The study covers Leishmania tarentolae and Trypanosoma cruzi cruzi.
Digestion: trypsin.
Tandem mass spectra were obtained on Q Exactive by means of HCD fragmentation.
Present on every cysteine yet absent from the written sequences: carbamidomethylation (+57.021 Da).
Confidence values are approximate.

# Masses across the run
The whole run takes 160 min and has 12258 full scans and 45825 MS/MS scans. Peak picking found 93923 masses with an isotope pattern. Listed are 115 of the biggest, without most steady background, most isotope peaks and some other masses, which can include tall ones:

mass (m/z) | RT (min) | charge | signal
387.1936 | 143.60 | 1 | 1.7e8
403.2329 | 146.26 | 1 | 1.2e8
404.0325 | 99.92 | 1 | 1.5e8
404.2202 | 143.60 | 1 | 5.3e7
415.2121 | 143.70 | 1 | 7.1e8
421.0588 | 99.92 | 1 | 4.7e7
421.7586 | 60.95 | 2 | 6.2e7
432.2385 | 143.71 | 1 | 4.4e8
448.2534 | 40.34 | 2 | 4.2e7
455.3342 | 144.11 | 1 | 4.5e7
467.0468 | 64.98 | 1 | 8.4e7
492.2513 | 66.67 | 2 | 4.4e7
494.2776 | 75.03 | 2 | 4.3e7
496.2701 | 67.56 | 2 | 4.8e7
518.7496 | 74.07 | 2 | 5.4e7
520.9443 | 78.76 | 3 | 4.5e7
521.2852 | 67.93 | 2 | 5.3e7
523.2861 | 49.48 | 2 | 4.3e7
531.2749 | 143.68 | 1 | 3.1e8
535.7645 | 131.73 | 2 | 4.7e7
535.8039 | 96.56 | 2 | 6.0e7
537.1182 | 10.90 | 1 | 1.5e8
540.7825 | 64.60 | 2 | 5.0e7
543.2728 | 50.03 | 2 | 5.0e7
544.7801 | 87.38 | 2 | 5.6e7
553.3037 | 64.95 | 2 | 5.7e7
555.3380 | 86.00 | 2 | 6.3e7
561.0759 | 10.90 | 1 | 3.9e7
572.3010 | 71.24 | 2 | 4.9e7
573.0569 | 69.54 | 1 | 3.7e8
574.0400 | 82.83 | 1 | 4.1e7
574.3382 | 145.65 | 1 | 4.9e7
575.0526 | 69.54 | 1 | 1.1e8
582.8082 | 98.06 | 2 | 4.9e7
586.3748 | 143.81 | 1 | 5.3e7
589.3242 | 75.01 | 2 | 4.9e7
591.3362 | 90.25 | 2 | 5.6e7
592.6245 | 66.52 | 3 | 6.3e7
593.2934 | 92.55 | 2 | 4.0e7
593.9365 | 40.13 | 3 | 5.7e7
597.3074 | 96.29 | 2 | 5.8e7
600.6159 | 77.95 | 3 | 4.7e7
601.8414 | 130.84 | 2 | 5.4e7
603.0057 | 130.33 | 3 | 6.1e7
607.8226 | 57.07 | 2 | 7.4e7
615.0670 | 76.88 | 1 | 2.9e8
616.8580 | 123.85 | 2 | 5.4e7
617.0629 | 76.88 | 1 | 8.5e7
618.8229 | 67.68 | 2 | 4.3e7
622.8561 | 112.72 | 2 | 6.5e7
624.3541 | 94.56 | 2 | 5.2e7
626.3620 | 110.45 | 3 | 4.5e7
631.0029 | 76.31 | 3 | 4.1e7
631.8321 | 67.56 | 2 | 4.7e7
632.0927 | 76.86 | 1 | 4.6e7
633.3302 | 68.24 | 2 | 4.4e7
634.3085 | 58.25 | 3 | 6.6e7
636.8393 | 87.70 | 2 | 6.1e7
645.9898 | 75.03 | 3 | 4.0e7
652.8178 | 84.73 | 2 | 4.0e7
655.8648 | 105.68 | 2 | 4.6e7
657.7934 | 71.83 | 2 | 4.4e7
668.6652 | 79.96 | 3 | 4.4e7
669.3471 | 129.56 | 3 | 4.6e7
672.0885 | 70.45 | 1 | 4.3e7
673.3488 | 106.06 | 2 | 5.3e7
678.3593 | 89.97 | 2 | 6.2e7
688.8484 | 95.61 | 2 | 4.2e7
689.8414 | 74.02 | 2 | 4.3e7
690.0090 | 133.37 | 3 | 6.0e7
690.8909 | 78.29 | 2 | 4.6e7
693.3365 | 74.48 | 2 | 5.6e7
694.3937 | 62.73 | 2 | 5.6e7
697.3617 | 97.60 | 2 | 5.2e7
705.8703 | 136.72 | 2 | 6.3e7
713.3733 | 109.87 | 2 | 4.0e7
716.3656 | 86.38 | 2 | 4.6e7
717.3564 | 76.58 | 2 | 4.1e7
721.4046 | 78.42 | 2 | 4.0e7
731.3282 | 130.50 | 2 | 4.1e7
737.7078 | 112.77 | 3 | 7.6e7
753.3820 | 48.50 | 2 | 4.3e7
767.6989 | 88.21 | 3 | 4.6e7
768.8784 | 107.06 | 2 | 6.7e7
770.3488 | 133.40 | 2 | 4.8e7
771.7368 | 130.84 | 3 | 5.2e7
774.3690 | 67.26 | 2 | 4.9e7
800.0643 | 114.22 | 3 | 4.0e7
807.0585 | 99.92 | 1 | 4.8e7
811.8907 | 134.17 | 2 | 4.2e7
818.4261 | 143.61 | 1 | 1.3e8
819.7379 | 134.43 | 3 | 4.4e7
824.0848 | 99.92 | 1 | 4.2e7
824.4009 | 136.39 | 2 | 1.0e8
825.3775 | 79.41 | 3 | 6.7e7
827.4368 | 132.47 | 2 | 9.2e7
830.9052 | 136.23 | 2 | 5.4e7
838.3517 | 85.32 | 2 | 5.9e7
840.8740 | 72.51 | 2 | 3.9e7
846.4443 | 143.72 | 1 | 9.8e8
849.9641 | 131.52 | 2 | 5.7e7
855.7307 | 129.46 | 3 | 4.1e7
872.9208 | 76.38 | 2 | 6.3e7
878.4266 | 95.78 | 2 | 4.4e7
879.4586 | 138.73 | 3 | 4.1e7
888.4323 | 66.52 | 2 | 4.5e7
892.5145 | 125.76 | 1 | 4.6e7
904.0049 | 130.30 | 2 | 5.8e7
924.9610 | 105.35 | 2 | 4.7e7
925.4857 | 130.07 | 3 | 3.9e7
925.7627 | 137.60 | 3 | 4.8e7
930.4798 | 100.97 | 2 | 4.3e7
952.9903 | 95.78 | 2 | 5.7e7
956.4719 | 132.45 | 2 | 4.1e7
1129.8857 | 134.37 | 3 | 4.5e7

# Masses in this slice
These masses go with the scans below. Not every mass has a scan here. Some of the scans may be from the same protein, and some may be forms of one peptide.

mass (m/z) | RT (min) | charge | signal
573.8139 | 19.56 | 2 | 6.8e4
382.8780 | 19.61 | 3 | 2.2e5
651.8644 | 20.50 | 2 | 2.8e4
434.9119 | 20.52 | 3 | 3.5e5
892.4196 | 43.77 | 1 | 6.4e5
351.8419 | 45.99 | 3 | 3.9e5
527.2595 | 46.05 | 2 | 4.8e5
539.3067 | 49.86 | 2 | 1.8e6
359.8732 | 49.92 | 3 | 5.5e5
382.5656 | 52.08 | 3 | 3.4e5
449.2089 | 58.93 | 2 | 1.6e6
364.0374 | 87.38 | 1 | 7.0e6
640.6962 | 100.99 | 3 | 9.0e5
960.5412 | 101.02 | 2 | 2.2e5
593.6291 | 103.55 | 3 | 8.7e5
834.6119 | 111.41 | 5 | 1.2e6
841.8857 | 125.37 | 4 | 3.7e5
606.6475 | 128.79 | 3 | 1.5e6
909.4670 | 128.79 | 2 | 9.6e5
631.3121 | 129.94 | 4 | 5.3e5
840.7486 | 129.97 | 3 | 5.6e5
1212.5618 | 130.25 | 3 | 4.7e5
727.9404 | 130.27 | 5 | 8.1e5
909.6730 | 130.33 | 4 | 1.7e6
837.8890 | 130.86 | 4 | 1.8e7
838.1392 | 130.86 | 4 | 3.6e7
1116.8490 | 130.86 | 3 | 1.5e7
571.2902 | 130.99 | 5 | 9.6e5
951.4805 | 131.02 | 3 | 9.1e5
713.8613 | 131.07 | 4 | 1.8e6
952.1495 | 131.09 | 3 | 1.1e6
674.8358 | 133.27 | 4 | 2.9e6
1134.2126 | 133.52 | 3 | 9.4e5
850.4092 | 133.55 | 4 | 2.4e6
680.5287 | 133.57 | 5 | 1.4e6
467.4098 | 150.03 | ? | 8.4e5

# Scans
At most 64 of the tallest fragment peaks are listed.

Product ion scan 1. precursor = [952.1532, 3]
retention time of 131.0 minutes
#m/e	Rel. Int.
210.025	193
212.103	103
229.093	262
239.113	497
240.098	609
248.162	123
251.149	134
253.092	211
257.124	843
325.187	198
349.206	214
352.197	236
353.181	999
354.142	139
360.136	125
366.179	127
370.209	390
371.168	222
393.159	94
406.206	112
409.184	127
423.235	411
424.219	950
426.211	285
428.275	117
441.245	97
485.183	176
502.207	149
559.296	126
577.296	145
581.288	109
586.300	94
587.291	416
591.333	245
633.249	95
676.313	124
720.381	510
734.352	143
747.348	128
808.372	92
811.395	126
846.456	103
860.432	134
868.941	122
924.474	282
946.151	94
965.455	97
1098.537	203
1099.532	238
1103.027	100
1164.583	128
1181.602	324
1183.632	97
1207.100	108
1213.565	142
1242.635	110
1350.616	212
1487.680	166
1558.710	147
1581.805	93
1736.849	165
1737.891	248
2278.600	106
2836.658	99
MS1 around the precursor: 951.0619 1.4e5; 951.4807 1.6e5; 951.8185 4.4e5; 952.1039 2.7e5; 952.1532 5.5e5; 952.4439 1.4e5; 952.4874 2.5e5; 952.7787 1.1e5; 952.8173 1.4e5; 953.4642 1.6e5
Sequences that fit:
- QQLAYFLHDPLMVDKAFDEYPRR at M+2 (90%)
Protein: 50s ribosomal protein L17, putative (LtaPh_1601600, A0A640KIQ7)
Fragment ions: {"239.11": "b2-H2O", "240.10": "b2-NH3", "251.15": "LH internal", "253.09": "HD internal", "257.12": "b2", "352.20": "b3-H2O", "353.18": "b3-NH3", "366.18": "LHD internal", "370.21": "b3", "423.24": "b4-H2O", "424.22": "b4-NH3", "428.28": "y3", "441.25": "b4", "586.30": "b5-H2O", "587.29": "b5-NH3", "591.33": "y4", "720.38": "y5", "734.35": "b6-NH3", "846.46": "b7-H2O", "860.43": "y14-NH3++", "868.94": "y14++", "965.46": "y7-NH3", "1098.54": "b9-H2O", "1099.53": "b9-NH3", "1164.58": "y9-NH3", "1181.60": "y9", "1736.85": "y14"}

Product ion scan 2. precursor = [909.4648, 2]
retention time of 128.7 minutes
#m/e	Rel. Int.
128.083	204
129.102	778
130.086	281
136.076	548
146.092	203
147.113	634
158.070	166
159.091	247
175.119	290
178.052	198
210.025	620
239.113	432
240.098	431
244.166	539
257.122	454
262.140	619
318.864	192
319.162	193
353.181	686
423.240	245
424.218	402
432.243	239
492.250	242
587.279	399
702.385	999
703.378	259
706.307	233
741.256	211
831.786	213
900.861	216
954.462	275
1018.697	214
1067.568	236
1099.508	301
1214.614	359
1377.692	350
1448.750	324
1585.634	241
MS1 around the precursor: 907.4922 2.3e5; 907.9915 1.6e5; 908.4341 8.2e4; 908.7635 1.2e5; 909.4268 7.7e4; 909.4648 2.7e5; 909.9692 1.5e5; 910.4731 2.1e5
Sequences that fit:
- QQLAYFLHDPLMVDK (99%)
Protein: 50s ribosomal protein L17, putative (LtaPh_1601600, A0A640KIQ7)
Fragment ions: {"129.10": "y1-H2O", "130.09": "y1-NH3", "136.08": "imm Y", "147.11": "y1", "239.11": "b2-H2O", "240.10": "b2-NH3", "257.12": "b2", "262.14": "y2", "353.18": "b3-NH3", "423.24": "b4-H2O", "424.22": "b4-NH3", "492.25": "y4", "587.28": "b5-NH3", "702.39": "y6", "954.46": "y8", "1067.57": "y9", "1099.51": "b9-NH3", "1214.61": "y10", "1377.69": "y11", "1448.75": "y12"}

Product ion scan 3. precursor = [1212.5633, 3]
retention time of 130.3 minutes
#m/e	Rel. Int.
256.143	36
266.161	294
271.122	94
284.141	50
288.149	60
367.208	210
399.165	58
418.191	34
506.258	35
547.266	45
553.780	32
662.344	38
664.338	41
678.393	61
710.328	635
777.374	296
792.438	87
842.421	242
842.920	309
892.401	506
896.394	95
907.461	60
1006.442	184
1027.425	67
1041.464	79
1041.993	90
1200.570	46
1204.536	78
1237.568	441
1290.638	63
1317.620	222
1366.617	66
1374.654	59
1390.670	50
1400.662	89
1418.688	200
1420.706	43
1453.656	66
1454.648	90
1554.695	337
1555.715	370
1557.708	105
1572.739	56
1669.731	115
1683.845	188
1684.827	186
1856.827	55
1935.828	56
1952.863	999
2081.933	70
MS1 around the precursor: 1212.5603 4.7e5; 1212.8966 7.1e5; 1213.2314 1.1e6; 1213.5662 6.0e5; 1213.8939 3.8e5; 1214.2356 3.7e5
Sequences that fit:
- MRFAGVDDNPTITHKPWDTSEPLMADYGWER (99%)
Protein: 50s ribosomal protein L17, putative (LtaPh_1601600, A0A640KIQ7)
Fragment ions: {"256.14": "PW-CO internal", "266.16": "HK internal", "271.12": "b2-NH3", "284.14": "PW internal", "288.15": "b2", "367.21": "THK internal", "399.17": "PWD internal", "418.19": "b3-NH3", "506.26": "b4", "547.27": "y4", "662.34": "b6", "678.39": "PTITHK internal", "710.33": "y5", "777.37": "b7", "842.42": "b15++", "842.92": "b15++ iso1", "892.40": "b8", "896.39": "y7", "1006.44": "b9", "1027.43": "y8", "1204.54": "b11", "1237.57": "y10", "1317.62": "b12", "1366.62": "y11", "1400.66": "b13-H2O", "1418.69": "b13", "1453.66": "y12", "1454.65": "b26-H2O++", "1554.70": "y13", "1555.72": "b14", "1669.73": "y14", "1683.85": "b15", "1935.83": "y16-NH3", "1952.86": "y16"}

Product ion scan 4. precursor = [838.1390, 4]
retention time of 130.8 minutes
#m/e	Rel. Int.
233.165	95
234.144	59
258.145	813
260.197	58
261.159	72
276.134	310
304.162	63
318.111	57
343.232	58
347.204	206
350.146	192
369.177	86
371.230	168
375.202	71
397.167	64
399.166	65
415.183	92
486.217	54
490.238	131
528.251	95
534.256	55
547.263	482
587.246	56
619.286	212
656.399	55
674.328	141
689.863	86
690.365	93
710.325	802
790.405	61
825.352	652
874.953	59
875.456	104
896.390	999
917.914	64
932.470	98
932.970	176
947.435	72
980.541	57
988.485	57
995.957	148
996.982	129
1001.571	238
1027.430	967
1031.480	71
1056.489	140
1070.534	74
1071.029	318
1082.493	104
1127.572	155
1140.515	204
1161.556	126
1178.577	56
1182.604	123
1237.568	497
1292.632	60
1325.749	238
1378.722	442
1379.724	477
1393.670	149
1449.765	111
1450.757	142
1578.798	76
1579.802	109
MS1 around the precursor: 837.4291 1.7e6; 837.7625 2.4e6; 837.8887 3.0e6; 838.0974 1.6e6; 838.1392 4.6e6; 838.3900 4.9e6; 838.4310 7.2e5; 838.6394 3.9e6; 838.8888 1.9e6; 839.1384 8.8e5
Sequences that fit:
- FAGVDDNPTITHKPWDTSEPLMADYGWER at M+1 (90%)
Protein: 50s ribosomal protein L17, putative (LtaPh_1601600, A0A640KIQ7)
Fragment ions: {"276.13": "b3", "304.16": "y2", "318.11": "MAD internal", "375.20": "b4", "399.17": "PWD internal", "415.18": "TSEP internal", "528.25": "PLMAD internal", "547.26": "y4", "587.25": "b6-H2O", "619.29": "y10++", "710.33": "y5", "825.35": "y6", "896.39": "y7", "1027.43": "y8", "1056.49": "b19++", "1140.52": "y9", "1161.56": "b21++", "1237.57": "y10"}

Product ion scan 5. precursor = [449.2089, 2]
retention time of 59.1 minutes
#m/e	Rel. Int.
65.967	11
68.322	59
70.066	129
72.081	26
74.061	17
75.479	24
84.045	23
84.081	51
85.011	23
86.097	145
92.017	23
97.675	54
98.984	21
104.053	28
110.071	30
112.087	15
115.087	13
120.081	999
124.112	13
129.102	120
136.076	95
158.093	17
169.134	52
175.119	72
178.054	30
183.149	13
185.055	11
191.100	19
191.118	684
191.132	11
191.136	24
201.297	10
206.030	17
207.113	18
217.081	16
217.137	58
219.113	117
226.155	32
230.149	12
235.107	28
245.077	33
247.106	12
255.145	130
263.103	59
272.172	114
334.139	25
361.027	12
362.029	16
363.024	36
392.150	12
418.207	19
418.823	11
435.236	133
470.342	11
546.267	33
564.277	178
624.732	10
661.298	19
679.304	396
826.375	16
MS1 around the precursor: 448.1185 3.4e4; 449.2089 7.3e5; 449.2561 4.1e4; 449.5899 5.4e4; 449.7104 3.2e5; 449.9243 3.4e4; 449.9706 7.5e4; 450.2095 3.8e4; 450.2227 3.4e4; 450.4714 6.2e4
Sequences that fit:
- AFDEYPR (99%)
Protein: 50s ribosomal protein L17, putative (LtaPh_1601600, A0A640KIQ7)
Fragment ions: {"70.07": "imm P", "84.05": "imm E-H2O", "112.09": "imm R-NH3", "120.08": "imm F", "136.08": "imm Y", "158.09": "y1-NH3", "175.12": "y1", "191.12": "a2", "217.08": "DE-CO internal", "219.11": "b2", "235.11": "FD-CO internal", "245.08": "DE internal", "255.15": "y2-NH3", "263.10": "FD internal", "272.17": "y2", "334.14": "b3", "418.21": "y3-NH3", "435.24": "y3", "546.27": "y4-H2O", "564.28": "y4", "661.30": "y5-H2O", "679.30": "y5", "826.38": "y6"}

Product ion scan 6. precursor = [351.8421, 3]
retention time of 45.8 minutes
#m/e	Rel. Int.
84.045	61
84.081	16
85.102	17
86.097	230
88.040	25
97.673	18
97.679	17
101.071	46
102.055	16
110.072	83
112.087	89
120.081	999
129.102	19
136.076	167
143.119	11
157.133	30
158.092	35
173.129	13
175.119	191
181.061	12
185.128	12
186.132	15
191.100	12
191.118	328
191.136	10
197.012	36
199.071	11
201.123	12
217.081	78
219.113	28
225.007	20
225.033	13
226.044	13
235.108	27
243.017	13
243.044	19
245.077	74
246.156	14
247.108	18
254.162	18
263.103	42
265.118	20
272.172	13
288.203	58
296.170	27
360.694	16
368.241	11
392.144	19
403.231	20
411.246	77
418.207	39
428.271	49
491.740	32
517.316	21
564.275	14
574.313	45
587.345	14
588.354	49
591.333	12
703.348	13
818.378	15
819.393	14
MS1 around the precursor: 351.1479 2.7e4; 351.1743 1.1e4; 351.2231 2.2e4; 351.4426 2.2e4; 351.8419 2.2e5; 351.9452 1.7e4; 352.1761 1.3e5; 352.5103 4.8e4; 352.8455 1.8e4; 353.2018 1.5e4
Relative to scan 5, the neutral mass is about 156.10 Da heavier. The peaks in common include that scan's b2 and y1. Moved by the same mass: that scan's y2 to 428.27 (y3 here), y3 to 591.33 (y4 here).
Sequences that fit:
- AFDEYPRR (99%)
Protein: 50s ribosomal protein L17, putative (LtaPh_1601600, A0A640KIQ7)
Fragment ions: {"84.05": "imm E-H2O", "88.04": "imm D", "102.06": "imm E", "112.09": "imm R-NH3", "120.08": "imm F", "136.08": "imm Y", "158.09": "y1-NH3", "175.12": "y1", "191.12": "a2", "217.08": "DE-CO internal", "219.11": "b2", "235.11": "FD-CO internal", "245.08": "DE internal", "254.16": "PR internal", "263.10": "FD internal", "296.17": "y4++", "360.69": "y5++", "392.14": "FDE internal", "411.25": "y3-NH3", "418.21": "y6++", "428.27": "y3", "491.74": "y7++", "574.31": "y4-NH3", "591.33": "y4", "703.35": "y5-NH3", "818.38": "y6-NH3"}

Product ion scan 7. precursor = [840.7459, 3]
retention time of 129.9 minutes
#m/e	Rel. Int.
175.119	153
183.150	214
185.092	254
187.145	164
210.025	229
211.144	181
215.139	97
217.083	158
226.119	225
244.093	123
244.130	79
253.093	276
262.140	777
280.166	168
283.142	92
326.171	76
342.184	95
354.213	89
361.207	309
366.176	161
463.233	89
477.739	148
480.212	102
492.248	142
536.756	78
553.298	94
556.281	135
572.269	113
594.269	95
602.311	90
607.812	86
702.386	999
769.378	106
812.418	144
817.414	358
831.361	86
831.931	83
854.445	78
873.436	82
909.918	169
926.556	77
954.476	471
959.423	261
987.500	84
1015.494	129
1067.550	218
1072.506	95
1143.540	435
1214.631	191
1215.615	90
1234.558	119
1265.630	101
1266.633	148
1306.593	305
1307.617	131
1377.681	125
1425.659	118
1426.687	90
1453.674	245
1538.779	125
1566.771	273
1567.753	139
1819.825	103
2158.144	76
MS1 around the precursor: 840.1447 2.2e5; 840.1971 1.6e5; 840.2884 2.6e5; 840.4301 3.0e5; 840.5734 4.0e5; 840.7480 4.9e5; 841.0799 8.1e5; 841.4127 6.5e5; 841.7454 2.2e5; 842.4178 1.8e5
Against scan 2, the neutral mass is about 702.30 Da heavier. Shared peaks include scan 2's y2, y4, y6, y8, y9, y10 and y11. Moved by the same mass: scan 2's b2 to 959.42 (b9 here).
Sequences that fit:
- AGDTDSRQQLAYFLHDPLMVDK (99%)
Protein: 50s ribosomal protein L17, putative (LtaPh_1601600, A0A640KIQ7)
Fragment ions: {"183.15": "PL-CO internal", "211.14": "PL internal", "217.08": "DT internal", "244.09": "b3", "244.13": "y2-H2O", "253.09": "HD internal", "262.14": "y2", "326.17": "DPL internal", "342.18": "PLM internal", "361.21": "y3", "366.18": "LHD internal", "463.23": "LHDP internal", "477.74": "y8++", "480.21": "b9++", "492.25": "y4", "536.76": "b10++", "556.28": "PLMVD internal", "572.27": "b11++", "607.81": "y10++", "702.39": "y6", "817.41": "y7", "831.36": "b8", "909.92": "b16++", "954.48": "y8", "959.42": "b9", "987.50": "y16++", "1067.55": "y9", "1072.51": "b10", "1143.54": "b11", "1214.63": "y10", "1306.59": "b12", "1377.68": "y11", "1453.67": "b13", "1566.77": "b14"}

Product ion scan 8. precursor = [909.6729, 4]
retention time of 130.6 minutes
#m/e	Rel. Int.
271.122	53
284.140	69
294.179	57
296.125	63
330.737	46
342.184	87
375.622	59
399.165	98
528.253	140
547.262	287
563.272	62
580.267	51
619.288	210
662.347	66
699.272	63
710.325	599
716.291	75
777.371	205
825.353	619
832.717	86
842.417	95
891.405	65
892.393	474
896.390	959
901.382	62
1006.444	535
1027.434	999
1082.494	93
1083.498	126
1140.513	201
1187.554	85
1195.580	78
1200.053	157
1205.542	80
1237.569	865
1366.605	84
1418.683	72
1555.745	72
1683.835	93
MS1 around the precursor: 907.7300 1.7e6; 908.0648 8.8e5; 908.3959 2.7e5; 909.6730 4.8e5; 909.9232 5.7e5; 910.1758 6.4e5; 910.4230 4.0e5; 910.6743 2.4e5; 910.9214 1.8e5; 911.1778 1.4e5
Same neutral mass as scan 3, at another charge and at about the same time. The peaks in common include that scan's b15, b15++, y4, y5, y7, y8, y10 and y11.
Sequences that fit:
- MRFAGVDDNPTITHKPWDTSEPLMADYGWER (99%)
Protein: 50s ribosomal protein L17, putative (LtaPh_1601600, A0A640KIQ7)
Fragment ions: {"271.12": "b2-NH3", "284.14": "PW internal", "342.18": "PLM internal", "399.17": "PWD internal", "547.26": "y4", "563.27": "b5", "619.29": "y10++", "662.35": "b6", "710.33": "y5", "716.29": "PWDTSE internal", "777.37": "b7", "825.35": "y6", "832.72": "b22+++", "842.42": "b15++", "892.39": "b8", "896.39": "y7", "1006.44": "b9", "1027.43": "y8", "1083.50": "b19-NH3++", "1140.51": "y9", "1200.05": "b21++", "1237.57": "y10", "1366.61": "y11", "1418.68": "b13", "1555.75": "b14", "1683.84": "b15"}

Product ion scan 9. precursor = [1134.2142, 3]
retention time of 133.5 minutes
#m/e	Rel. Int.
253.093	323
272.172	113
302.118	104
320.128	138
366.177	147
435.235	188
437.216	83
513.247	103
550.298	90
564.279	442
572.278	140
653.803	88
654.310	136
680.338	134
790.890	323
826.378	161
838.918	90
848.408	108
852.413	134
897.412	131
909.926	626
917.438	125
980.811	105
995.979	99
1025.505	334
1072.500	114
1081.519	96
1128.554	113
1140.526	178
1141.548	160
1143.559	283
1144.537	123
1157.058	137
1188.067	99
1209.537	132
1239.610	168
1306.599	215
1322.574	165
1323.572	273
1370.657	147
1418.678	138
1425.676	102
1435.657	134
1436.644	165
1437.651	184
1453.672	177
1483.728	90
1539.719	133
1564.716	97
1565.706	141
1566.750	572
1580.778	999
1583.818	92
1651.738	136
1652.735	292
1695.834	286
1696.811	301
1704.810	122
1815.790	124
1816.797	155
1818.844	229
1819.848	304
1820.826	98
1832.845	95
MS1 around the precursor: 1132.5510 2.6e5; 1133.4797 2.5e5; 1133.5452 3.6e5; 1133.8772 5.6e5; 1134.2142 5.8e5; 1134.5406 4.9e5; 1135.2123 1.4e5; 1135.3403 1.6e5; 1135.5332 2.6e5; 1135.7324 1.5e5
Sequences that fit:
- AGDTDSRQQLAYFLHDPLMVDKAFDEYPR at M+2 (99%)
Protein: 50s ribosomal protein L17, putative (LtaPh_1601600, A0A640KIQ7)
Fragment ions: {"253.09": "HD internal", "272.17": "y2", "366.18": "LHD internal", "435.24": "y3", "513.25": "y8++", "564.28": "y4", "572.28": "b11++", "653.80": "b12++", "654.31": "b12++ iso1", "790.89": "y13++", "826.38": "y6", "848.41": "y14++", "852.41": "b15++", "897.41": "y7", "909.93": "b16++", "1025.51": "y8", "1072.50": "b10", "1128.55": "y18++", "1140.53": "y9", "1143.56": "b11", "1239.61": "y10", "1306.60": "b12", "1370.66": "y11", "1425.68": "a13", "1435.66": "b13-H2O", "1436.64": "b13-NH3", "1437.65": "b13-NH3 iso1", "1453.67": "b13", "1483.73": "y12", "1566.75": "b14", "1580.78": "y13", "1695.83": "y14", "1818.84": "b16", "1819.85": "b16 iso1", "1832.85": "y15"}

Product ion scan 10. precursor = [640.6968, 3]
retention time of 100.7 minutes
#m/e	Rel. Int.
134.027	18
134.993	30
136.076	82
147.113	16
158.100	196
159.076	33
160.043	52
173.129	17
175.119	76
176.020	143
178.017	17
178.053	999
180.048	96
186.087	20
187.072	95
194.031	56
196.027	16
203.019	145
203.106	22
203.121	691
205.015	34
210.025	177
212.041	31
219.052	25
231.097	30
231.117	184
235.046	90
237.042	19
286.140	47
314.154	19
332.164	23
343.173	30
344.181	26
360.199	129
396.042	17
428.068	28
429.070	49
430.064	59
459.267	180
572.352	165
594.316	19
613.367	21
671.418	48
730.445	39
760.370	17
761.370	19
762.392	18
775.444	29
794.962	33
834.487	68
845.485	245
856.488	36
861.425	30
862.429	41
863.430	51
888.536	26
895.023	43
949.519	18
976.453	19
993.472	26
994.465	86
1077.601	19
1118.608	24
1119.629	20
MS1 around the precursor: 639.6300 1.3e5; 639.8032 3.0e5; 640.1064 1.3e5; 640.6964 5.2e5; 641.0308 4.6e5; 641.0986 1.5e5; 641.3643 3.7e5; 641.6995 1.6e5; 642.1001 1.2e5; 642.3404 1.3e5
Sequences that fit:
- MVTELIRKDYVIVGGAR (99%)
Protein: 50s ribosomal protein L17, putative (LtaPh_1601600, A0A640KIQ7)
Fragment ions: {"136.08": "imm Y", "175.12": "y1", "186.09": "GGA internal", "203.12": "a2", "231.10": "TE internal", "231.12": "b2", "314.15": "b3-H2O", "332.16": "b3", "343.17": "y4-NH3", "344.18": "TEL internal", "360.20": "y4", "459.27": "y5", "572.35": "y6", "671.42": "y7", "730.45": "y13++", "794.96": "y14++", "834.49": "y8", "845.49": "y15++", "895.02": "y16++", "949.52": "y9", "1077.60": "y10"}

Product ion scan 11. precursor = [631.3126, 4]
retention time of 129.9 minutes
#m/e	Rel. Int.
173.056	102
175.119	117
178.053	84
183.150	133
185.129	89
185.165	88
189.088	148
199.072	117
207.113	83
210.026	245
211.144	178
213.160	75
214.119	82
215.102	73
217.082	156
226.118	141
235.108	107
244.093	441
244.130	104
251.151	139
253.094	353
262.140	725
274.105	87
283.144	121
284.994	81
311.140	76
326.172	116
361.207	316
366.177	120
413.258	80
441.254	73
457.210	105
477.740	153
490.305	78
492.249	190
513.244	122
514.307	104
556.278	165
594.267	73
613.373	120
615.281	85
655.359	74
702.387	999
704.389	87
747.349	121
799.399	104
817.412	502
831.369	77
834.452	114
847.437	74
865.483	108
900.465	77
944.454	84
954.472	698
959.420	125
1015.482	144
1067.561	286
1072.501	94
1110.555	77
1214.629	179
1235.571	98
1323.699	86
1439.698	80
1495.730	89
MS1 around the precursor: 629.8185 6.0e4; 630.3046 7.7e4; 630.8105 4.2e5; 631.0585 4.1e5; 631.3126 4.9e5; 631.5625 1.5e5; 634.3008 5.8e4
Sequences that fit:
- AGDTDSRQQLAYFLHDPLMVDK at M+2 (99%)
Protein: 50s ribosomal protein L17, putative (LtaPh_1601600, A0A640KIQ7)
Fragment ions: {"173.06": "GD internal", "183.15": "PL-CO internal", "185.13": "LA internal", "189.09": "DT-CO internal", "199.07": "DT-H2O internal", "207.11": "AY-CO internal", "211.14": "PL internal", "215.10": "VD internal", "217.08": "DT internal", "235.11": "AY internal", "244.09": "b3", "244.13": "y2-H2O", "251.15": "LH internal", "253.09": "HD internal", "262.14": "y2", "274.11": "GDT internal", "283.14": "YF-CO internal", "311.14": "YF internal", "326.17": "DPL internal", "361.21": "y3", "366.18": "LHD internal", "441.25": "PLMV internal", "457.21": "DPLM internal", "477.74": "y8++", "492.25": "y4", "513.24": "FLHD internal", "556.28": "PLMVD internal", "702.39": "y6", "799.40": "y7-H2O", "817.41": "y7", "831.37": "b8", "900.47": "y15-H2O++", "954.47": "y8", "959.42": "b9", "1067.56": "y9", "1072.50": "b10", "1214.63": "y10"}

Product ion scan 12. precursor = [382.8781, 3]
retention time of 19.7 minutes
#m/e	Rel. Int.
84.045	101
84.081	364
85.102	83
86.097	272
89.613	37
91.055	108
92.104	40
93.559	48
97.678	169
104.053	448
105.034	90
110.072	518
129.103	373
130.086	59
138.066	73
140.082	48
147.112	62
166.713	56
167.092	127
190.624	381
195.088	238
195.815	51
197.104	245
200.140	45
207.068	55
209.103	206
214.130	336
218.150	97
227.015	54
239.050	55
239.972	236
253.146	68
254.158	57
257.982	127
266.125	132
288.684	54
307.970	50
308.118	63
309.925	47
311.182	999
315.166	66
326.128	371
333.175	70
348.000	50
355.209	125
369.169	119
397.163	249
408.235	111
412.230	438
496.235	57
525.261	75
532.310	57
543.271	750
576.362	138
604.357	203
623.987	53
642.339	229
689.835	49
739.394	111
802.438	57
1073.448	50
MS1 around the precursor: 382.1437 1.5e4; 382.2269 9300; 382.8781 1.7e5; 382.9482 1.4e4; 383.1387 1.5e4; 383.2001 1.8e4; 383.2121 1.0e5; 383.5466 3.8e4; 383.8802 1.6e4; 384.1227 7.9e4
Sequences that fit:
- GRPPPVMGHAK (99%)
Protein: 50s ribosomal protein L17, putative (LtaPh_1601600, A0A640KIQ7)
Fragment ions: {"84.08": "imm K-NH3", "104.05": "imm M", "110.07": "imm H", "129.10": "y1-H2O", "130.09": "y1-NH3", "147.11": "y1", "167.09": "GH-CO internal", "195.09": "GH internal", "197.10": "b2-NH3", "200.14": "y2-H2O", "209.10": "HA internal", "214.13": "b2", "218.15": "y2", "253.15": "b5++", "266.13": "GHA internal", "311.18": "b3", "326.13": "MGH internal", "355.21": "y3", "397.16": "MGHA internal", "408.24": "b4", "412.23": "y4", "543.27": "y5", "576.36": "a6", "604.36": "b6", "642.34": "y6", "739.39": "y7"}

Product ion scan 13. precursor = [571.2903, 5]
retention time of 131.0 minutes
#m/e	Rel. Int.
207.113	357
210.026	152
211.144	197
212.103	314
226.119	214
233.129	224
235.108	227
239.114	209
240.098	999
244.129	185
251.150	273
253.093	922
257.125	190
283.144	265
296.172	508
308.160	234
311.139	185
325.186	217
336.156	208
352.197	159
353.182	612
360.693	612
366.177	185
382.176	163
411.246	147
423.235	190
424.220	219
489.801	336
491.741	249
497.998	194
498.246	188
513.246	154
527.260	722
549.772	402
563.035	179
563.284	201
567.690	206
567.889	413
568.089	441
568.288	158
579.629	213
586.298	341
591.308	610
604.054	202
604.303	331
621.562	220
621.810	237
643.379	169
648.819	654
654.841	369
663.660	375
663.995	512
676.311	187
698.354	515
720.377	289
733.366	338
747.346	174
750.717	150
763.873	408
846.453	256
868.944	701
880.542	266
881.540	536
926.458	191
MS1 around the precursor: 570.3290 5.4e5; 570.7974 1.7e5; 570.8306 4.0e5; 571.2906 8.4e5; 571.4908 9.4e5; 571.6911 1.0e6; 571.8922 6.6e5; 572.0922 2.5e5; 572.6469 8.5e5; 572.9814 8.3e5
Against scan 6, the neutral mass is about 1798.91 Da heavier. Recurring here: that scan's y4++, y5++ and y7++.
Sequences that fit:
- QQLAYFLHDPLMVDKAFDEYPRR (99%)
Protein: 50s ribosomal protein L17, putative (LtaPh_1601600, A0A640KIQ7)
Fragment ions: {"207.11": "AY-CO internal", "211.14": "PL internal", "235.11": "AY internal", "239.11": "b2-H2O", "240.10": "b2-NH3", "244.13": "DK internal", "251.15": "LH internal", "253.09": "HD internal", "257.13": "b2", "283.14": "YF-CO internal", "296.17": "y4++", "311.14": "YF internal", "352.20": "b3-H2O", "353.18": "b3-NH3", "360.69": "y5++", "366.18": "LHD internal", "382.18": "AYF internal", "411.25": "y3-NH3", "423.24": "b4-H2O", "424.22": "b4-NH3", "491.74": "y7++", "513.25": "FLHD internal", "527.26": "y8++", "549.77": "b9-H2O++", "567.69": "p-H2O^5", "567.89": "p-NH3^5", "568.09": "p-NH3^5 iso1", "568.29": "p-NH3^5 iso2", "579.63": "y14+++", "586.30": "b5-H2O", "591.31": "y9++", "604.30": "b5", "648.82": "y10++", "654.84": "b11-H2O++", "663.66": "y16+++", "664.00": "y16+++ iso1", "698.35": "y11++", "720.38": "y5", "733.37": "b6-H2O", "763.87": "y12++", "846.45": "b7-H2O", "868.94": "y14++", "926.46": "y15++"}

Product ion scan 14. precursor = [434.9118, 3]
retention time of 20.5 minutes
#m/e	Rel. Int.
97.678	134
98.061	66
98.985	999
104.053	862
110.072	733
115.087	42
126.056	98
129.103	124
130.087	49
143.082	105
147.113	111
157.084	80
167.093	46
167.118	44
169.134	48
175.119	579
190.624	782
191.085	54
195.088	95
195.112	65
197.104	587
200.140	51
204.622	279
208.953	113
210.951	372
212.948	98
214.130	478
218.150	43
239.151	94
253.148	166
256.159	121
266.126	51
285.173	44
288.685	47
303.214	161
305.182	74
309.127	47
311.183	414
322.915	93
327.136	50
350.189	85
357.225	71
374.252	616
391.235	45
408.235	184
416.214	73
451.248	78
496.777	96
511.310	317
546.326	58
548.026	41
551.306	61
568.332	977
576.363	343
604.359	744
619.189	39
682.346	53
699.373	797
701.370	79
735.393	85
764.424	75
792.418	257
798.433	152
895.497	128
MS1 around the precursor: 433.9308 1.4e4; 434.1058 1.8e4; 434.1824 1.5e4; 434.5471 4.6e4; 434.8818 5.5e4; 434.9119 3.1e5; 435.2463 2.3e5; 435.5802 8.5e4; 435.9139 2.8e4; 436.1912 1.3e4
Compared with scan 12, this peptide measures about 156.10 Da heavier. Recurring here: that scan's b2, b3, b4, b5++ and b6. Shifted by that mass: scan 12's y1 to 303.21 (y2 here), y2 to 374.25 (y3 here), y3 to 511.31 (y4 here), y4 to 568.33 (y5 here), y5 to 699.37 (y6 here).
Sequences that fit:
- GRPPPVMGHAKR (99%)
Protein: 50s ribosomal protein L17, putative (LtaPh_1601600, A0A640KIQ7)
Fragment ions: {"104.05": "imm M", "110.07": "imm H", "167.09": "GH-CO internal", "167.12": "PP-CO internal", "175.12": "y1", "195.09": "GH internal", "195.11": "PP internal", "197.10": "b2-NH3", "200.14": "AK internal", "204.62": "b4++", "214.13": "b2", "253.15": "b5++", "256.16": "y4++", "266.13": "GHA internal", "303.21": "y2", "311.18": "b3", "350.19": "y6++", "357.23": "y3-NH3", "374.25": "y3", "391.24": "PPPV internal", "408.24": "b4", "496.78": "y9++", "511.31": "y4", "551.31": "y5-NH3", "568.33": "y5", "576.36": "a6", "604.36": "b6", "682.35": "y6-NH3", "699.37": "y6", "735.39": "b7", "764.42": "a8", "792.42": "b8", "895.50": "y8"}

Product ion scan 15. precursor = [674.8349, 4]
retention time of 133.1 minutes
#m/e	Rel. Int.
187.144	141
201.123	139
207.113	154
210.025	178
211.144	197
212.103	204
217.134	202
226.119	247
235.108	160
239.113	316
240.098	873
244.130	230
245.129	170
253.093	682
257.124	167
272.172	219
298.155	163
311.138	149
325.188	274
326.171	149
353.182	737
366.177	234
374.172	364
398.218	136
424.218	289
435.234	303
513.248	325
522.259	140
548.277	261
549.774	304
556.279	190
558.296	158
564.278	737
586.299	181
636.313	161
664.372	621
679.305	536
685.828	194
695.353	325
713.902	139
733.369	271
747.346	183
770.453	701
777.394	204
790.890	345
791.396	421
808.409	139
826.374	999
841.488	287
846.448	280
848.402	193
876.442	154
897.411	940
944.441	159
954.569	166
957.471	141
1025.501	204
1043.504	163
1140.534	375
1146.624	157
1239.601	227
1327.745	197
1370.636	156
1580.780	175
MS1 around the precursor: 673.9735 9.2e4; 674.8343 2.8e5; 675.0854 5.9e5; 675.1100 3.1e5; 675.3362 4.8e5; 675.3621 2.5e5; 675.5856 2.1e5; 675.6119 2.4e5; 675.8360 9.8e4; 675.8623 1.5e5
Relative to scan 13, this peptide measures about 156.10 Da lighter. Recurring here: that scan's b2. Shifted by that mass, divided by the ion's charge: scan 13's y5 to 564.28 (y4 here), y9++ to 513.25 (y8++ here), y12++ to 685.83 (y11++ here), y14++ to 790.89 (y13++ here), y15++ to 848.40 (y14++ here).
Sequences that fit:
- QQLAYFLHDPLMVDKAFDEYPR (99%)
Protein: 50s ribosomal protein L17, putative (LtaPh_1601600, A0A640KIQ7)
Fragment ions: {"207.11": "AY-CO internal", "211.14": "PL internal", "235.11": "AY internal", "239.11": "b2-H2O", "240.10": "b2-NH3", "244.13": "DK internal", "253.09": "HD internal", "257.12": "b2", "272.17": "y2", "311.14": "YF internal", "326.17": "DPL internal", "353.18": "b3-NH3", "366.18": "LHD internal", "398.22": "FLH internal", "424.22": "b4-NH3", "435.23": "y3", "513.25": "y8++", "549.77": "b9-H2O++", "556.28": "PLMVD internal", "564.28": "y4", "586.30": "b5-H2O", "679.31": "y5", "685.83": "y11++", "733.37": "b6-H2O", "790.89": "y13++", "791.40": "y13++ iso1", "826.37": "y6", "846.45": "b7-H2O", "848.40": "y14++", "897.41": "y7", "1025.50": "y8", "1140.53": "y9", "1239.60": "y10", "1370.64": "y11", "1580.78": "y13"}

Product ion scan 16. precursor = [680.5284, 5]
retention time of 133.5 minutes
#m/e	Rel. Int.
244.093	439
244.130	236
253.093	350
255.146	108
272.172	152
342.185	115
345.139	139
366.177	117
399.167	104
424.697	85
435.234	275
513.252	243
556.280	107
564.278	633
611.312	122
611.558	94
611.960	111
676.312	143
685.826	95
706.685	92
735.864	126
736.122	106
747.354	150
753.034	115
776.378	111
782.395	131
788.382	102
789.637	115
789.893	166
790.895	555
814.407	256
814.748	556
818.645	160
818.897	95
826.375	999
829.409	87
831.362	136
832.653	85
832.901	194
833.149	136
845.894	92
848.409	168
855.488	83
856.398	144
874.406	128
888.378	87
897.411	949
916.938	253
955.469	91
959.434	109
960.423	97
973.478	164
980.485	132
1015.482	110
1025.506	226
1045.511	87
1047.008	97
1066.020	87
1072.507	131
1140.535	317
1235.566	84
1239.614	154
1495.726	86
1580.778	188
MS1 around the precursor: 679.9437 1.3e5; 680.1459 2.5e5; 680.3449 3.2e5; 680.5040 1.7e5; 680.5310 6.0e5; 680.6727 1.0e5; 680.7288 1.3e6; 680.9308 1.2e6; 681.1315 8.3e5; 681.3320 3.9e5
Against scan 15, the neutral mass is about 702.30 Da heavier. The peaks in common include scan 15's y8, y8++, y9, y10, y11++, y13, y13++ and y14++.
Sequences that fit:
- AGDTDSRQQLAYFLHDPLMVDKAFDEYPR (99%)
Protein: 50s ribosomal protein L17, putative (LtaPh_1601600, A0A640KIQ7)
Fragment ions: {"244.09": "b3", "244.13": "DK internal", "253.09": "HD internal", "255.15": "y2-NH3", "272.17": "y2", "342.19": "PLM internal", "345.14": "b4", "366.18": "LHD internal", "435.23": "y3", "513.25": "y8++", "556.28": "PLMVD internal", "564.28": "y4", "685.83": "y11++", "776.38": "y19+++", "790.90": "y13++", "826.38": "y6", "831.36": "b8", "848.41": "y14++", "897.41": "y7", "916.94": "y15++", "973.48": "y16++", "980.49": "y24+++", "1025.51": "y8", "1047.01": "y17++", "1072.51": "b10", "1140.54": "y9", "1239.61": "y10", "1580.78": "y13"}

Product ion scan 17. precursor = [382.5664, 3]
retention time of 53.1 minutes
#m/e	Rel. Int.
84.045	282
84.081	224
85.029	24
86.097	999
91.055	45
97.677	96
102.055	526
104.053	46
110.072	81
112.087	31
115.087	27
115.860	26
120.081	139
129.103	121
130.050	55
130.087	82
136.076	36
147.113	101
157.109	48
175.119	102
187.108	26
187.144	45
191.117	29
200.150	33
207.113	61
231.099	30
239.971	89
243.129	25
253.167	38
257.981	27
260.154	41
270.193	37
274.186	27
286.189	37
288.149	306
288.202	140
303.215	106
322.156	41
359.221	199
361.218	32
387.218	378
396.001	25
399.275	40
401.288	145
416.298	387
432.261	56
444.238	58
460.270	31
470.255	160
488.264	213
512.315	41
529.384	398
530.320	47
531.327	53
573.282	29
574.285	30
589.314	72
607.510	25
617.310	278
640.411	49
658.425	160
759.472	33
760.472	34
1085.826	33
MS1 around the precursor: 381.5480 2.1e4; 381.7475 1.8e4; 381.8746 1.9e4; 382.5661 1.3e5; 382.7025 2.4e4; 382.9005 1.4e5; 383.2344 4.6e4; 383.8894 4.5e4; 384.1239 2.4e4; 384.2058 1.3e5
Sequences that fit:
- RMVTELIRK (99%)
Protein: 50s ribosomal protein L17, putative (LtaPh_1601600, A0A640KIQ7)
Fragment ions: {"84.05": "imm E-H2O", "84.08": "imm K-NH3", "86.10": "imm L/I", "102.06": "imm E", "104.05": "imm M", "112.09": "imm R-NH3", "129.10": "y1-H2O", "130.09": "y1-NH3", "147.11": "y1", "231.10": "TE internal", "260.15": "a2", "270.19": "IR internal", "286.19": "y2-NH3", "288.15": "b2", "303.22": "y2", "359.22": "a3", "387.22": "b3", "399.28": "y3-NH3", "416.30": "y3", "460.27": "a4", "470.26": "b4-H2O", "488.26": "b4", "529.38": "y4", "589.31": "a5", "617.31": "b5", "640.41": "y5-H2O", "658.43": "y5", "759.47": "y6"}

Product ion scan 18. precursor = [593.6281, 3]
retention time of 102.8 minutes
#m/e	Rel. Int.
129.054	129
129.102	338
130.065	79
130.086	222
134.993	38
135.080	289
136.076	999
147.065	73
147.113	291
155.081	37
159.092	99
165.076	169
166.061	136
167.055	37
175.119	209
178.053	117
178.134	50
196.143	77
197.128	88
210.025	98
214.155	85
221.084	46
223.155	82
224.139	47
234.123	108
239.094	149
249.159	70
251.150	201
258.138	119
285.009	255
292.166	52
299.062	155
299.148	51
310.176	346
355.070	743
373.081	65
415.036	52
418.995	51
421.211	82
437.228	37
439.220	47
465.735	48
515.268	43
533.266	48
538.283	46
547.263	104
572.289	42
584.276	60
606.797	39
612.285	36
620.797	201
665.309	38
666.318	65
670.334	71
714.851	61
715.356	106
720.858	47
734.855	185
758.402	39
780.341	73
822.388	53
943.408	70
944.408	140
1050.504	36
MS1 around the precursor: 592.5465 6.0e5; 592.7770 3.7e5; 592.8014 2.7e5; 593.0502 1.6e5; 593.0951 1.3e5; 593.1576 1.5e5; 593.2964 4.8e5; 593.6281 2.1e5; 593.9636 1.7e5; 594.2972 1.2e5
Sequences that fit:
- RRSDNVAMYFVEYK at M+1 (99%)
Protein: 50s ribosomal protein L17, putative (LtaPh_1601600, A0A640KIQ7)
Fragment ions: {"129.10": "y1-H2O", "130.09": "y1-NH3", "136.08": "imm Y", "147.11": "y1", "258.14": "b4++", "292.17": "y2-H2O", "310.18": "y2", "421.21": "y3-H2O", "439.22": "y3", "465.74": "b8++", "515.27": "b4", "538.28": "y4", "547.26": "b9++", "612.29": "b5-NH3", "620.80": "b10++", "670.33": "b11++", "734.86": "b12++", "1050.50": "y8"}

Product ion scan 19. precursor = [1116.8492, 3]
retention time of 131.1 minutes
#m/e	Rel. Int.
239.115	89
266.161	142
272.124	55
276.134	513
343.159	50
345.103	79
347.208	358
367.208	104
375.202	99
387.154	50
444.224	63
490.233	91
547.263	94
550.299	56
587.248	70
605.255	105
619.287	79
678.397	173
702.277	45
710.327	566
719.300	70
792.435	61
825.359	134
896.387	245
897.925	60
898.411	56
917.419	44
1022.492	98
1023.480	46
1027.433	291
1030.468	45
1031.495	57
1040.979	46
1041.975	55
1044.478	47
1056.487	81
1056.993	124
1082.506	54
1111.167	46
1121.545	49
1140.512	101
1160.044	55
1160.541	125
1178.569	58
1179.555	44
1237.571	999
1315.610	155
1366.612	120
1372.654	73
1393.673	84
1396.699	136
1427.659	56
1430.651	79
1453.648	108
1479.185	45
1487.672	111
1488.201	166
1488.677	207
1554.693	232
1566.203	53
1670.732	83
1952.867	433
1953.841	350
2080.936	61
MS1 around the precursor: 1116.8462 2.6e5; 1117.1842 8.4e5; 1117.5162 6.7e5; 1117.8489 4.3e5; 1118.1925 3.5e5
Compared with scan 8, this peptide measures about 287.14 Da lighter. The peaks in common include scan 8's y5, y6, y7, y8, y9, y10, y10++ and y11. Shifted by that mass: that scan's b5 to 276.13 (b3 here), b6 to 375.20 (b4 here), b7 to 490.23 (b5 here), b8 to 605.26 (b6 here), b9 to 719.30 (b7 here).
Sequences that fit:
- FAGVDDNPTITHKPWDTSEPLMADYGWER (99%)
Protein: 50s ribosomal protein L17, putative (LtaPh_1601600, A0A640KIQ7)
Fragment ions: {"239.12": "TH internal", "266.16": "HK internal", "272.12": "GVD internal", "276.13": "b3", "343.16": "AGVD internal", "345.10": "DDN internal", "347.21": "a4", "367.21": "THK internal", "375.20": "b4", "387.15": "GVDD internal", "490.23": "b5", "547.26": "y4", "550.30": "PTITH internal", "587.25": "b6-H2O", "605.26": "b6", "619.29": "y10++", "678.40": "PTITHK internal", "702.28": "b7-NH3", "710.33": "y5", "719.30": "b7", "825.36": "y6", "896.39": "y7", "897.93": "b16++", "1027.43": "y8", "1040.98": "y17++", "1056.49": "b19++", "1056.99": "b19++ iso1", "1111.17": "p-NH3+++", "1140.51": "y9", "1160.04": "y19++", "1160.54": "y19++ iso1", "1237.57": "y10", "1315.61": "y22++", "1366.61": "y11", "1372.65": "y23++", "1396.70": "b13", "1453.65": "y12", "1487.67": "y25++", "1554.69": "y13", "1952.87": "y16", "2080.94": "y17"}

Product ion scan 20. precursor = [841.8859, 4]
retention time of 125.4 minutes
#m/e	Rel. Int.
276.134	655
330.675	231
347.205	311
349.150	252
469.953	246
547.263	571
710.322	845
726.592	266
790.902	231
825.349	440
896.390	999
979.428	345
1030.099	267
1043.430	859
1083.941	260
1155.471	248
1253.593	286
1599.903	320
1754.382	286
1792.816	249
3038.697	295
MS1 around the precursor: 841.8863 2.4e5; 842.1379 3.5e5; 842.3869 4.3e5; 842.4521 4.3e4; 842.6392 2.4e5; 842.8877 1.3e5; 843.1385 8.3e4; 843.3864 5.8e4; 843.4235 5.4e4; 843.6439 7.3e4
Against scan 19, this peptide measures about 15.99 Da heavier. Shared peaks include scan 19's b3, y4, y5, y6 and y7. Moved by the same mass: that scan's y8 to 1043.43.
Sequences that fit:
- FAGVDDNPTITHKPWDTSEPLM[Oxidation]ADYGWER (60%)
Protein: 50s ribosomal protein L17, putative (LtaPh_1601600, A0A640KIQ7), if the peptide is right
Fragment ions: {"276.13": "b3", "547.26": "y4", "710.32": "y5", "825.35": "y6", "896.39": "y7", "979.43": "y8-CH4SO", "1043.43": "y8"}

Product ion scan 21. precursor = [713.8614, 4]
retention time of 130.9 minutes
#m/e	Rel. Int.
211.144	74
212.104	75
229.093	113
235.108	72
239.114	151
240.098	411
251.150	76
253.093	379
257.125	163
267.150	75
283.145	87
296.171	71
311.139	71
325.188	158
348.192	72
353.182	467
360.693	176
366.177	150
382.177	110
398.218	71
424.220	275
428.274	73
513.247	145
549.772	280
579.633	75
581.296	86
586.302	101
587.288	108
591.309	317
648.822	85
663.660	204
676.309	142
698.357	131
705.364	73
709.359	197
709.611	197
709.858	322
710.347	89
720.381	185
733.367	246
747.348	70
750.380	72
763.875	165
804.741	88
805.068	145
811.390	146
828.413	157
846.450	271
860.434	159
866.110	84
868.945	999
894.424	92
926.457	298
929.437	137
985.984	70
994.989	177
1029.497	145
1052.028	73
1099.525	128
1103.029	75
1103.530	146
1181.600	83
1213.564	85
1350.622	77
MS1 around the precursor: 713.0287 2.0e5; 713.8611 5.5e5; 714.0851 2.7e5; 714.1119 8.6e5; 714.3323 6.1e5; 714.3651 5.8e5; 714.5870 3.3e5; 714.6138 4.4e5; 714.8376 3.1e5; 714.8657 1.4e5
Same neutral mass as scan 13, at another charge and at about the same time. The peaks in common include that scan's y9++, y10++, y11++, y12++, y14++, y14+++, y15++ and y16+++.
Sequences that fit:
- QQLAYFLHDPLMVDKAFDEYPRR (99%)
Protein: 50s ribosomal protein L17, putative (LtaPh_1601600, A0A640KIQ7)
Fragment ions: {"211.14": "PL internal", "235.11": "AY internal", "239.11": "b2-H2O", "240.10": "b2-NH3", "251.15": "LH internal", "253.09": "HD internal", "257.13": "b2", "283.15": "YF-CO internal", "296.17": "y4++", "311.14": "YF internal", "348.19": "LAY internal", "353.18": "b3-NH3", "360.69": "y5++", "366.18": "LHD internal", "382.18": "AYF internal", "398.22": "FLH internal", "424.22": "b4-NH3", "428.27": "y3", "513.25": "FLHD internal", "549.77": "b9-H2O++", "579.63": "y14+++", "586.30": "b5-H2O", "587.29": "b5-NH3", "591.31": "y9++", "648.82": "y10++", "663.66": "y16+++", "698.36": "y11++", "709.36": "p-H2O++++", "709.61": "p-NH3++++", "709.86": "p-NH3++++ iso1", "720.38": "y5", "733.37": "b6-H2O", "750.38": "y18+++", "763.88": "y12++", "804.74": "y19+++", "828.41": "y20+++", "846.45": "b7-H2O", "860.43": "y14-NH3++", "866.11": "y21+++", "868.95": "y14++", "926.46": "y15++", "985.98": "y16-H2O++", "994.99": "y16++", "1099.53": "b9-NH3", "1181.60": "y9"}

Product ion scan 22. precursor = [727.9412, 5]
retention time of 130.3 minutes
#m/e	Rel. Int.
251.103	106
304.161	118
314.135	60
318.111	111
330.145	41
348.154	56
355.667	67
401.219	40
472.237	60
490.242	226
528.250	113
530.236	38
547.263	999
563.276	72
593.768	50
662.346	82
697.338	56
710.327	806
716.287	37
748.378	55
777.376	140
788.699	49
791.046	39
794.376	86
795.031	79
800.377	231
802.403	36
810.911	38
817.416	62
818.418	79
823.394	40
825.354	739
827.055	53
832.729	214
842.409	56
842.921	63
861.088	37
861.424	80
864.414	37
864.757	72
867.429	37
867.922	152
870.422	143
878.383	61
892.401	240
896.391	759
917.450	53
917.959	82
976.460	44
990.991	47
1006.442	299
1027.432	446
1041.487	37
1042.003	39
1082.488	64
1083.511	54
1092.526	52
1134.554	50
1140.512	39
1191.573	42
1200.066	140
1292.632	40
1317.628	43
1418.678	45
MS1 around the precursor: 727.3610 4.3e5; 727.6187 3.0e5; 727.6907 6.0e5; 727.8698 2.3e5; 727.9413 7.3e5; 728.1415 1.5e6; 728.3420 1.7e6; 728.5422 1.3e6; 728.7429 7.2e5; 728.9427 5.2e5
Same neutral mass as scan 3, in a different charge state and at about the same time. Recurring here: that scan's b8, b9, b12, b13, y4, y5, y7 and y8.
Sequences that fit:
- MRFAGVDDNPTITHKPWDTSEPLMADYGWER (99%)
Protein: 50s ribosomal protein L17, putative (LtaPh_1601600, A0A640KIQ7)
Fragment ions: {"304.16": "y2", "314.14": "SEP internal", "318.11": "MAD internal", "355.67": "y5++", "490.24": "y3", "528.25": "PLMAD internal", "530.24": "y4-NH3", "547.26": "y4", "563.28": "b5", "593.77": "b11-H2O++", "662.35": "b6", "710.33": "y5", "716.29": "PWDTSE internal", "777.38": "b7", "800.38": "b21+++", "825.35": "y6", "832.73": "b22+++", "870.42": "b23+++", "878.38": "y7-H2O", "892.40": "b8", "896.39": "y7", "1006.44": "b9", "1027.43": "y8", "1083.51": "b19-NH3++", "1140.51": "y9", "1200.07": "b21++", "1317.63": "b12", "1418.68": "b13"}

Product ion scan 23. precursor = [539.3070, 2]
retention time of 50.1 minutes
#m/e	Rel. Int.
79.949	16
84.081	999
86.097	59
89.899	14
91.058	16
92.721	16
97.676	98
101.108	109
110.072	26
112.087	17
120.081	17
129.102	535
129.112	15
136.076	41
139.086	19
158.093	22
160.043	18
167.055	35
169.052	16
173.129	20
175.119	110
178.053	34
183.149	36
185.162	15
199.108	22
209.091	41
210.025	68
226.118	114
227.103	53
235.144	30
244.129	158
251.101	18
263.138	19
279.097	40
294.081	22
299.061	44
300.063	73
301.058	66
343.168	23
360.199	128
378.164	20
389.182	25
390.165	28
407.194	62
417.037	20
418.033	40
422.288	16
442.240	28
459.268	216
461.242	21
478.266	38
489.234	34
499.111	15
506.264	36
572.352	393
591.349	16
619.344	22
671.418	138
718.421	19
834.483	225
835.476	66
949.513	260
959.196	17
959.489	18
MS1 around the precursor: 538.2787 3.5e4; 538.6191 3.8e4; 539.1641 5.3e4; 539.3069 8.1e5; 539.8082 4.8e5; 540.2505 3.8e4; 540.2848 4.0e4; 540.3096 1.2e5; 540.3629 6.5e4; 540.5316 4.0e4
Against scan 10, the neutral mass is about 842.47 Da lighter. The peaks in common include scan 10's y1, y4, y5, y6, y7, y8 and y9.
Sequences that fit:
- KDYVIVGGAR (99%)
Protein: 50s ribosomal protein L17, putative (LtaPh_1601600, A0A640KIQ7)
Fragment ions: {"84.08": "imm K-NH3", "86.10": "imm L/I", "101.11": "a1", "112.09": "imm R-NH3", "129.11": "imm R", "136.08": "imm Y", "158.09": "y1-NH3", "175.12": "y1", "226.12": "b2-H2O", "227.10": "b2-NH3", "235.14": "YV-CO internal", "244.13": "b2", "251.10": "DY-CO internal", "263.14": "YV internal", "279.10": "DY internal", "360.20": "y4", "378.16": "DYV internal", "389.18": "b3-H2O", "390.17": "b3-NH3", "407.19": "b3", "442.24": "y5-NH3", "459.27": "y5", "478.27": "a4", "489.23": "b4-NH3", "506.26": "b4", "572.35": "y6", "591.35": "a5", "619.34": "b5", "671.42": "y7", "718.42": "b6", "834.48": "y8", "949.51": "y9"}

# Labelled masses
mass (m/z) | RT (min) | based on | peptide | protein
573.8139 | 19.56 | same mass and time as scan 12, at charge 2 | GRPPPVMGHAK | 50s ribosomal protein L17, putative (A0A640KIQ7)
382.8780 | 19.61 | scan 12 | GRPPPVMGHAK | 50s ribosomal protein L17, putative (A0A640KIQ7)
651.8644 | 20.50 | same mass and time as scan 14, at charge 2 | GRPPPVMGHAKR | 50s ribosomal protein L17, putative (A0A640KIQ7)
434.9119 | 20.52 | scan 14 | GRPPPVMGHAKR | 50s ribosomal protein L17, putative (A0A640KIQ7)
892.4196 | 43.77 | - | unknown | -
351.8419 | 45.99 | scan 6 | AFDEYPRR | 50s ribosomal protein L17, putative (A0A640KIQ7)
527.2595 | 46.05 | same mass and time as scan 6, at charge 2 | AFDEYPRR | 50s ribosomal protein L17, putative (A0A640KIQ7)
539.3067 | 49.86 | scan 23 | KDYVIVGGAR | 50s ribosomal protein L17, putative (A0A640KIQ7)
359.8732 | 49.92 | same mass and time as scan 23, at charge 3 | KDYVIVGGAR | 50s ribosomal protein L17, putative (A0A640KIQ7)
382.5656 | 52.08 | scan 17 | RMVTELIRK | 50s ribosomal protein L17, putative (A0A640KIQ7)
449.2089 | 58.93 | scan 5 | AFDEYPR | 50s ribosomal protein L17, putative (A0A640KIQ7)
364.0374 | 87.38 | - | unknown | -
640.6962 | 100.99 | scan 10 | MVTELIRKDYVIVGGAR | 50s ribosomal protein L17, putative (A0A640KIQ7)
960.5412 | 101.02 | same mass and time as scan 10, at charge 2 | MVTELIRKDYVIVGGAR | 50s ribosomal protein L17, putative (A0A640KIQ7)
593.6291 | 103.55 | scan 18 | RRSDNVAMYFVEYK at M+1 | 50s ribosomal protein L17, putative (A0A640KIQ7)
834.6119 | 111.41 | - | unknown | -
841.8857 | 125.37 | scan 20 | FAGVDDNPTITHKPWDTSEPLM[Oxidation]ADYGWER (uncertain) | 50s ribosomal protein L17, putative (A0A640KIQ7), if the peptide is right
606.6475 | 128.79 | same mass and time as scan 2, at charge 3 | QQLAYFLHDPLMVDK | 50s ribosomal protein L17, putative (A0A640KIQ7)
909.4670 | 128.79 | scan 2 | QQLAYFLHDPLMVDK | 50s ribosomal protein L17, putative (A0A640KIQ7)
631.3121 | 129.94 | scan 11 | AGDTDSRQQLAYFLHDPLMVDK at M+2 | 50s ribosomal protein L17, putative (A0A640KIQ7)
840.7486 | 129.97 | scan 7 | AGDTDSRQQLAYFLHDPLMVDK | 50s ribosomal protein L17, putative (A0A640KIQ7)
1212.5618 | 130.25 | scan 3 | MRFAGVDDNPTITHKPWDTSEPLMADYGWER | 50s ribosomal protein L17, putative (A0A640KIQ7)
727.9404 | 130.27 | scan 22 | MRFAGVDDNPTITHKPWDTSEPLMADYGWER | 50s ribosomal protein L17, putative (A0A640KIQ7)
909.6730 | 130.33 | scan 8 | MRFAGVDDNPTITHKPWDTSEPLMADYGWER | 50s ribosomal protein L17, putative (A0A640KIQ7)
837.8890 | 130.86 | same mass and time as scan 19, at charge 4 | FAGVDDNPTITHKPWDTSEPLMADYGWER | 50s ribosomal protein L17, putative (A0A640KIQ7)
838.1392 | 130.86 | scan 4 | FAGVDDNPTITHKPWDTSEPLMADYGWER at M+1 | 50s ribosomal protein L17, putative (A0A640KIQ7)
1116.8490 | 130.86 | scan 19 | FAGVDDNPTITHKPWDTSEPLMADYGWER | 50s ribosomal protein L17, putative (A0A640KIQ7)
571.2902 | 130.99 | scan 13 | QQLAYFLHDPLMVDKAFDEYPRR | 50s ribosomal protein L17, putative (A0A640KIQ7)
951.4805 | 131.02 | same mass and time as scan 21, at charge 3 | QQLAYFLHDPLMVDKAFDEYPRR | 50s ribosomal protein L17, putative (A0A640KIQ7)
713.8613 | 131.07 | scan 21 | QQLAYFLHDPLMVDKAFDEYPRR | 50s ribosomal protein L17, putative (A0A640KIQ7)
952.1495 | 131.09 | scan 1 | QQLAYFLHDPLMVDKAFDEYPRR at M+2 | 50s ribosomal protein L17, putative (A0A640KIQ7)
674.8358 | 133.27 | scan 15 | QQLAYFLHDPLMVDKAFDEYPR | 50s ribosomal protein L17, putative (A0A640KIQ7)
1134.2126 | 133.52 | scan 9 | AGDTDSRQQLAYFLHDPLMVDKAFDEYPR at M+2 | 50s ribosomal protein L17, putative (A0A640KIQ7)
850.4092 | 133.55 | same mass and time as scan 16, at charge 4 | AGDTDSRQQLAYFLHDPLMVDKAFDEYPR | 50s ribosomal protein L17, putative (A0A640KIQ7)
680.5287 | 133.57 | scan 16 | AGDTDSRQQLAYFLHDPLMVDKAFDEYPR | 50s ribosomal protein L17, putative (A0A640KIQ7)
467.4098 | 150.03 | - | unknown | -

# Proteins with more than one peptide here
- Scans 1, 2, 3, 4, 5, 6, 7, 8, 9, 10, 11, 12, 13, 14, 15, 16, 17, 18, 19, 21, 22 and 23: 15 peptides of 50s ribosomal protein L17, putative (LtaPh_1601600, A0A640KIQ7). These scans cover residues 91-133, 153-170, 187-216 and 234-247 of its 386 residues. Scan 20 may belong here too.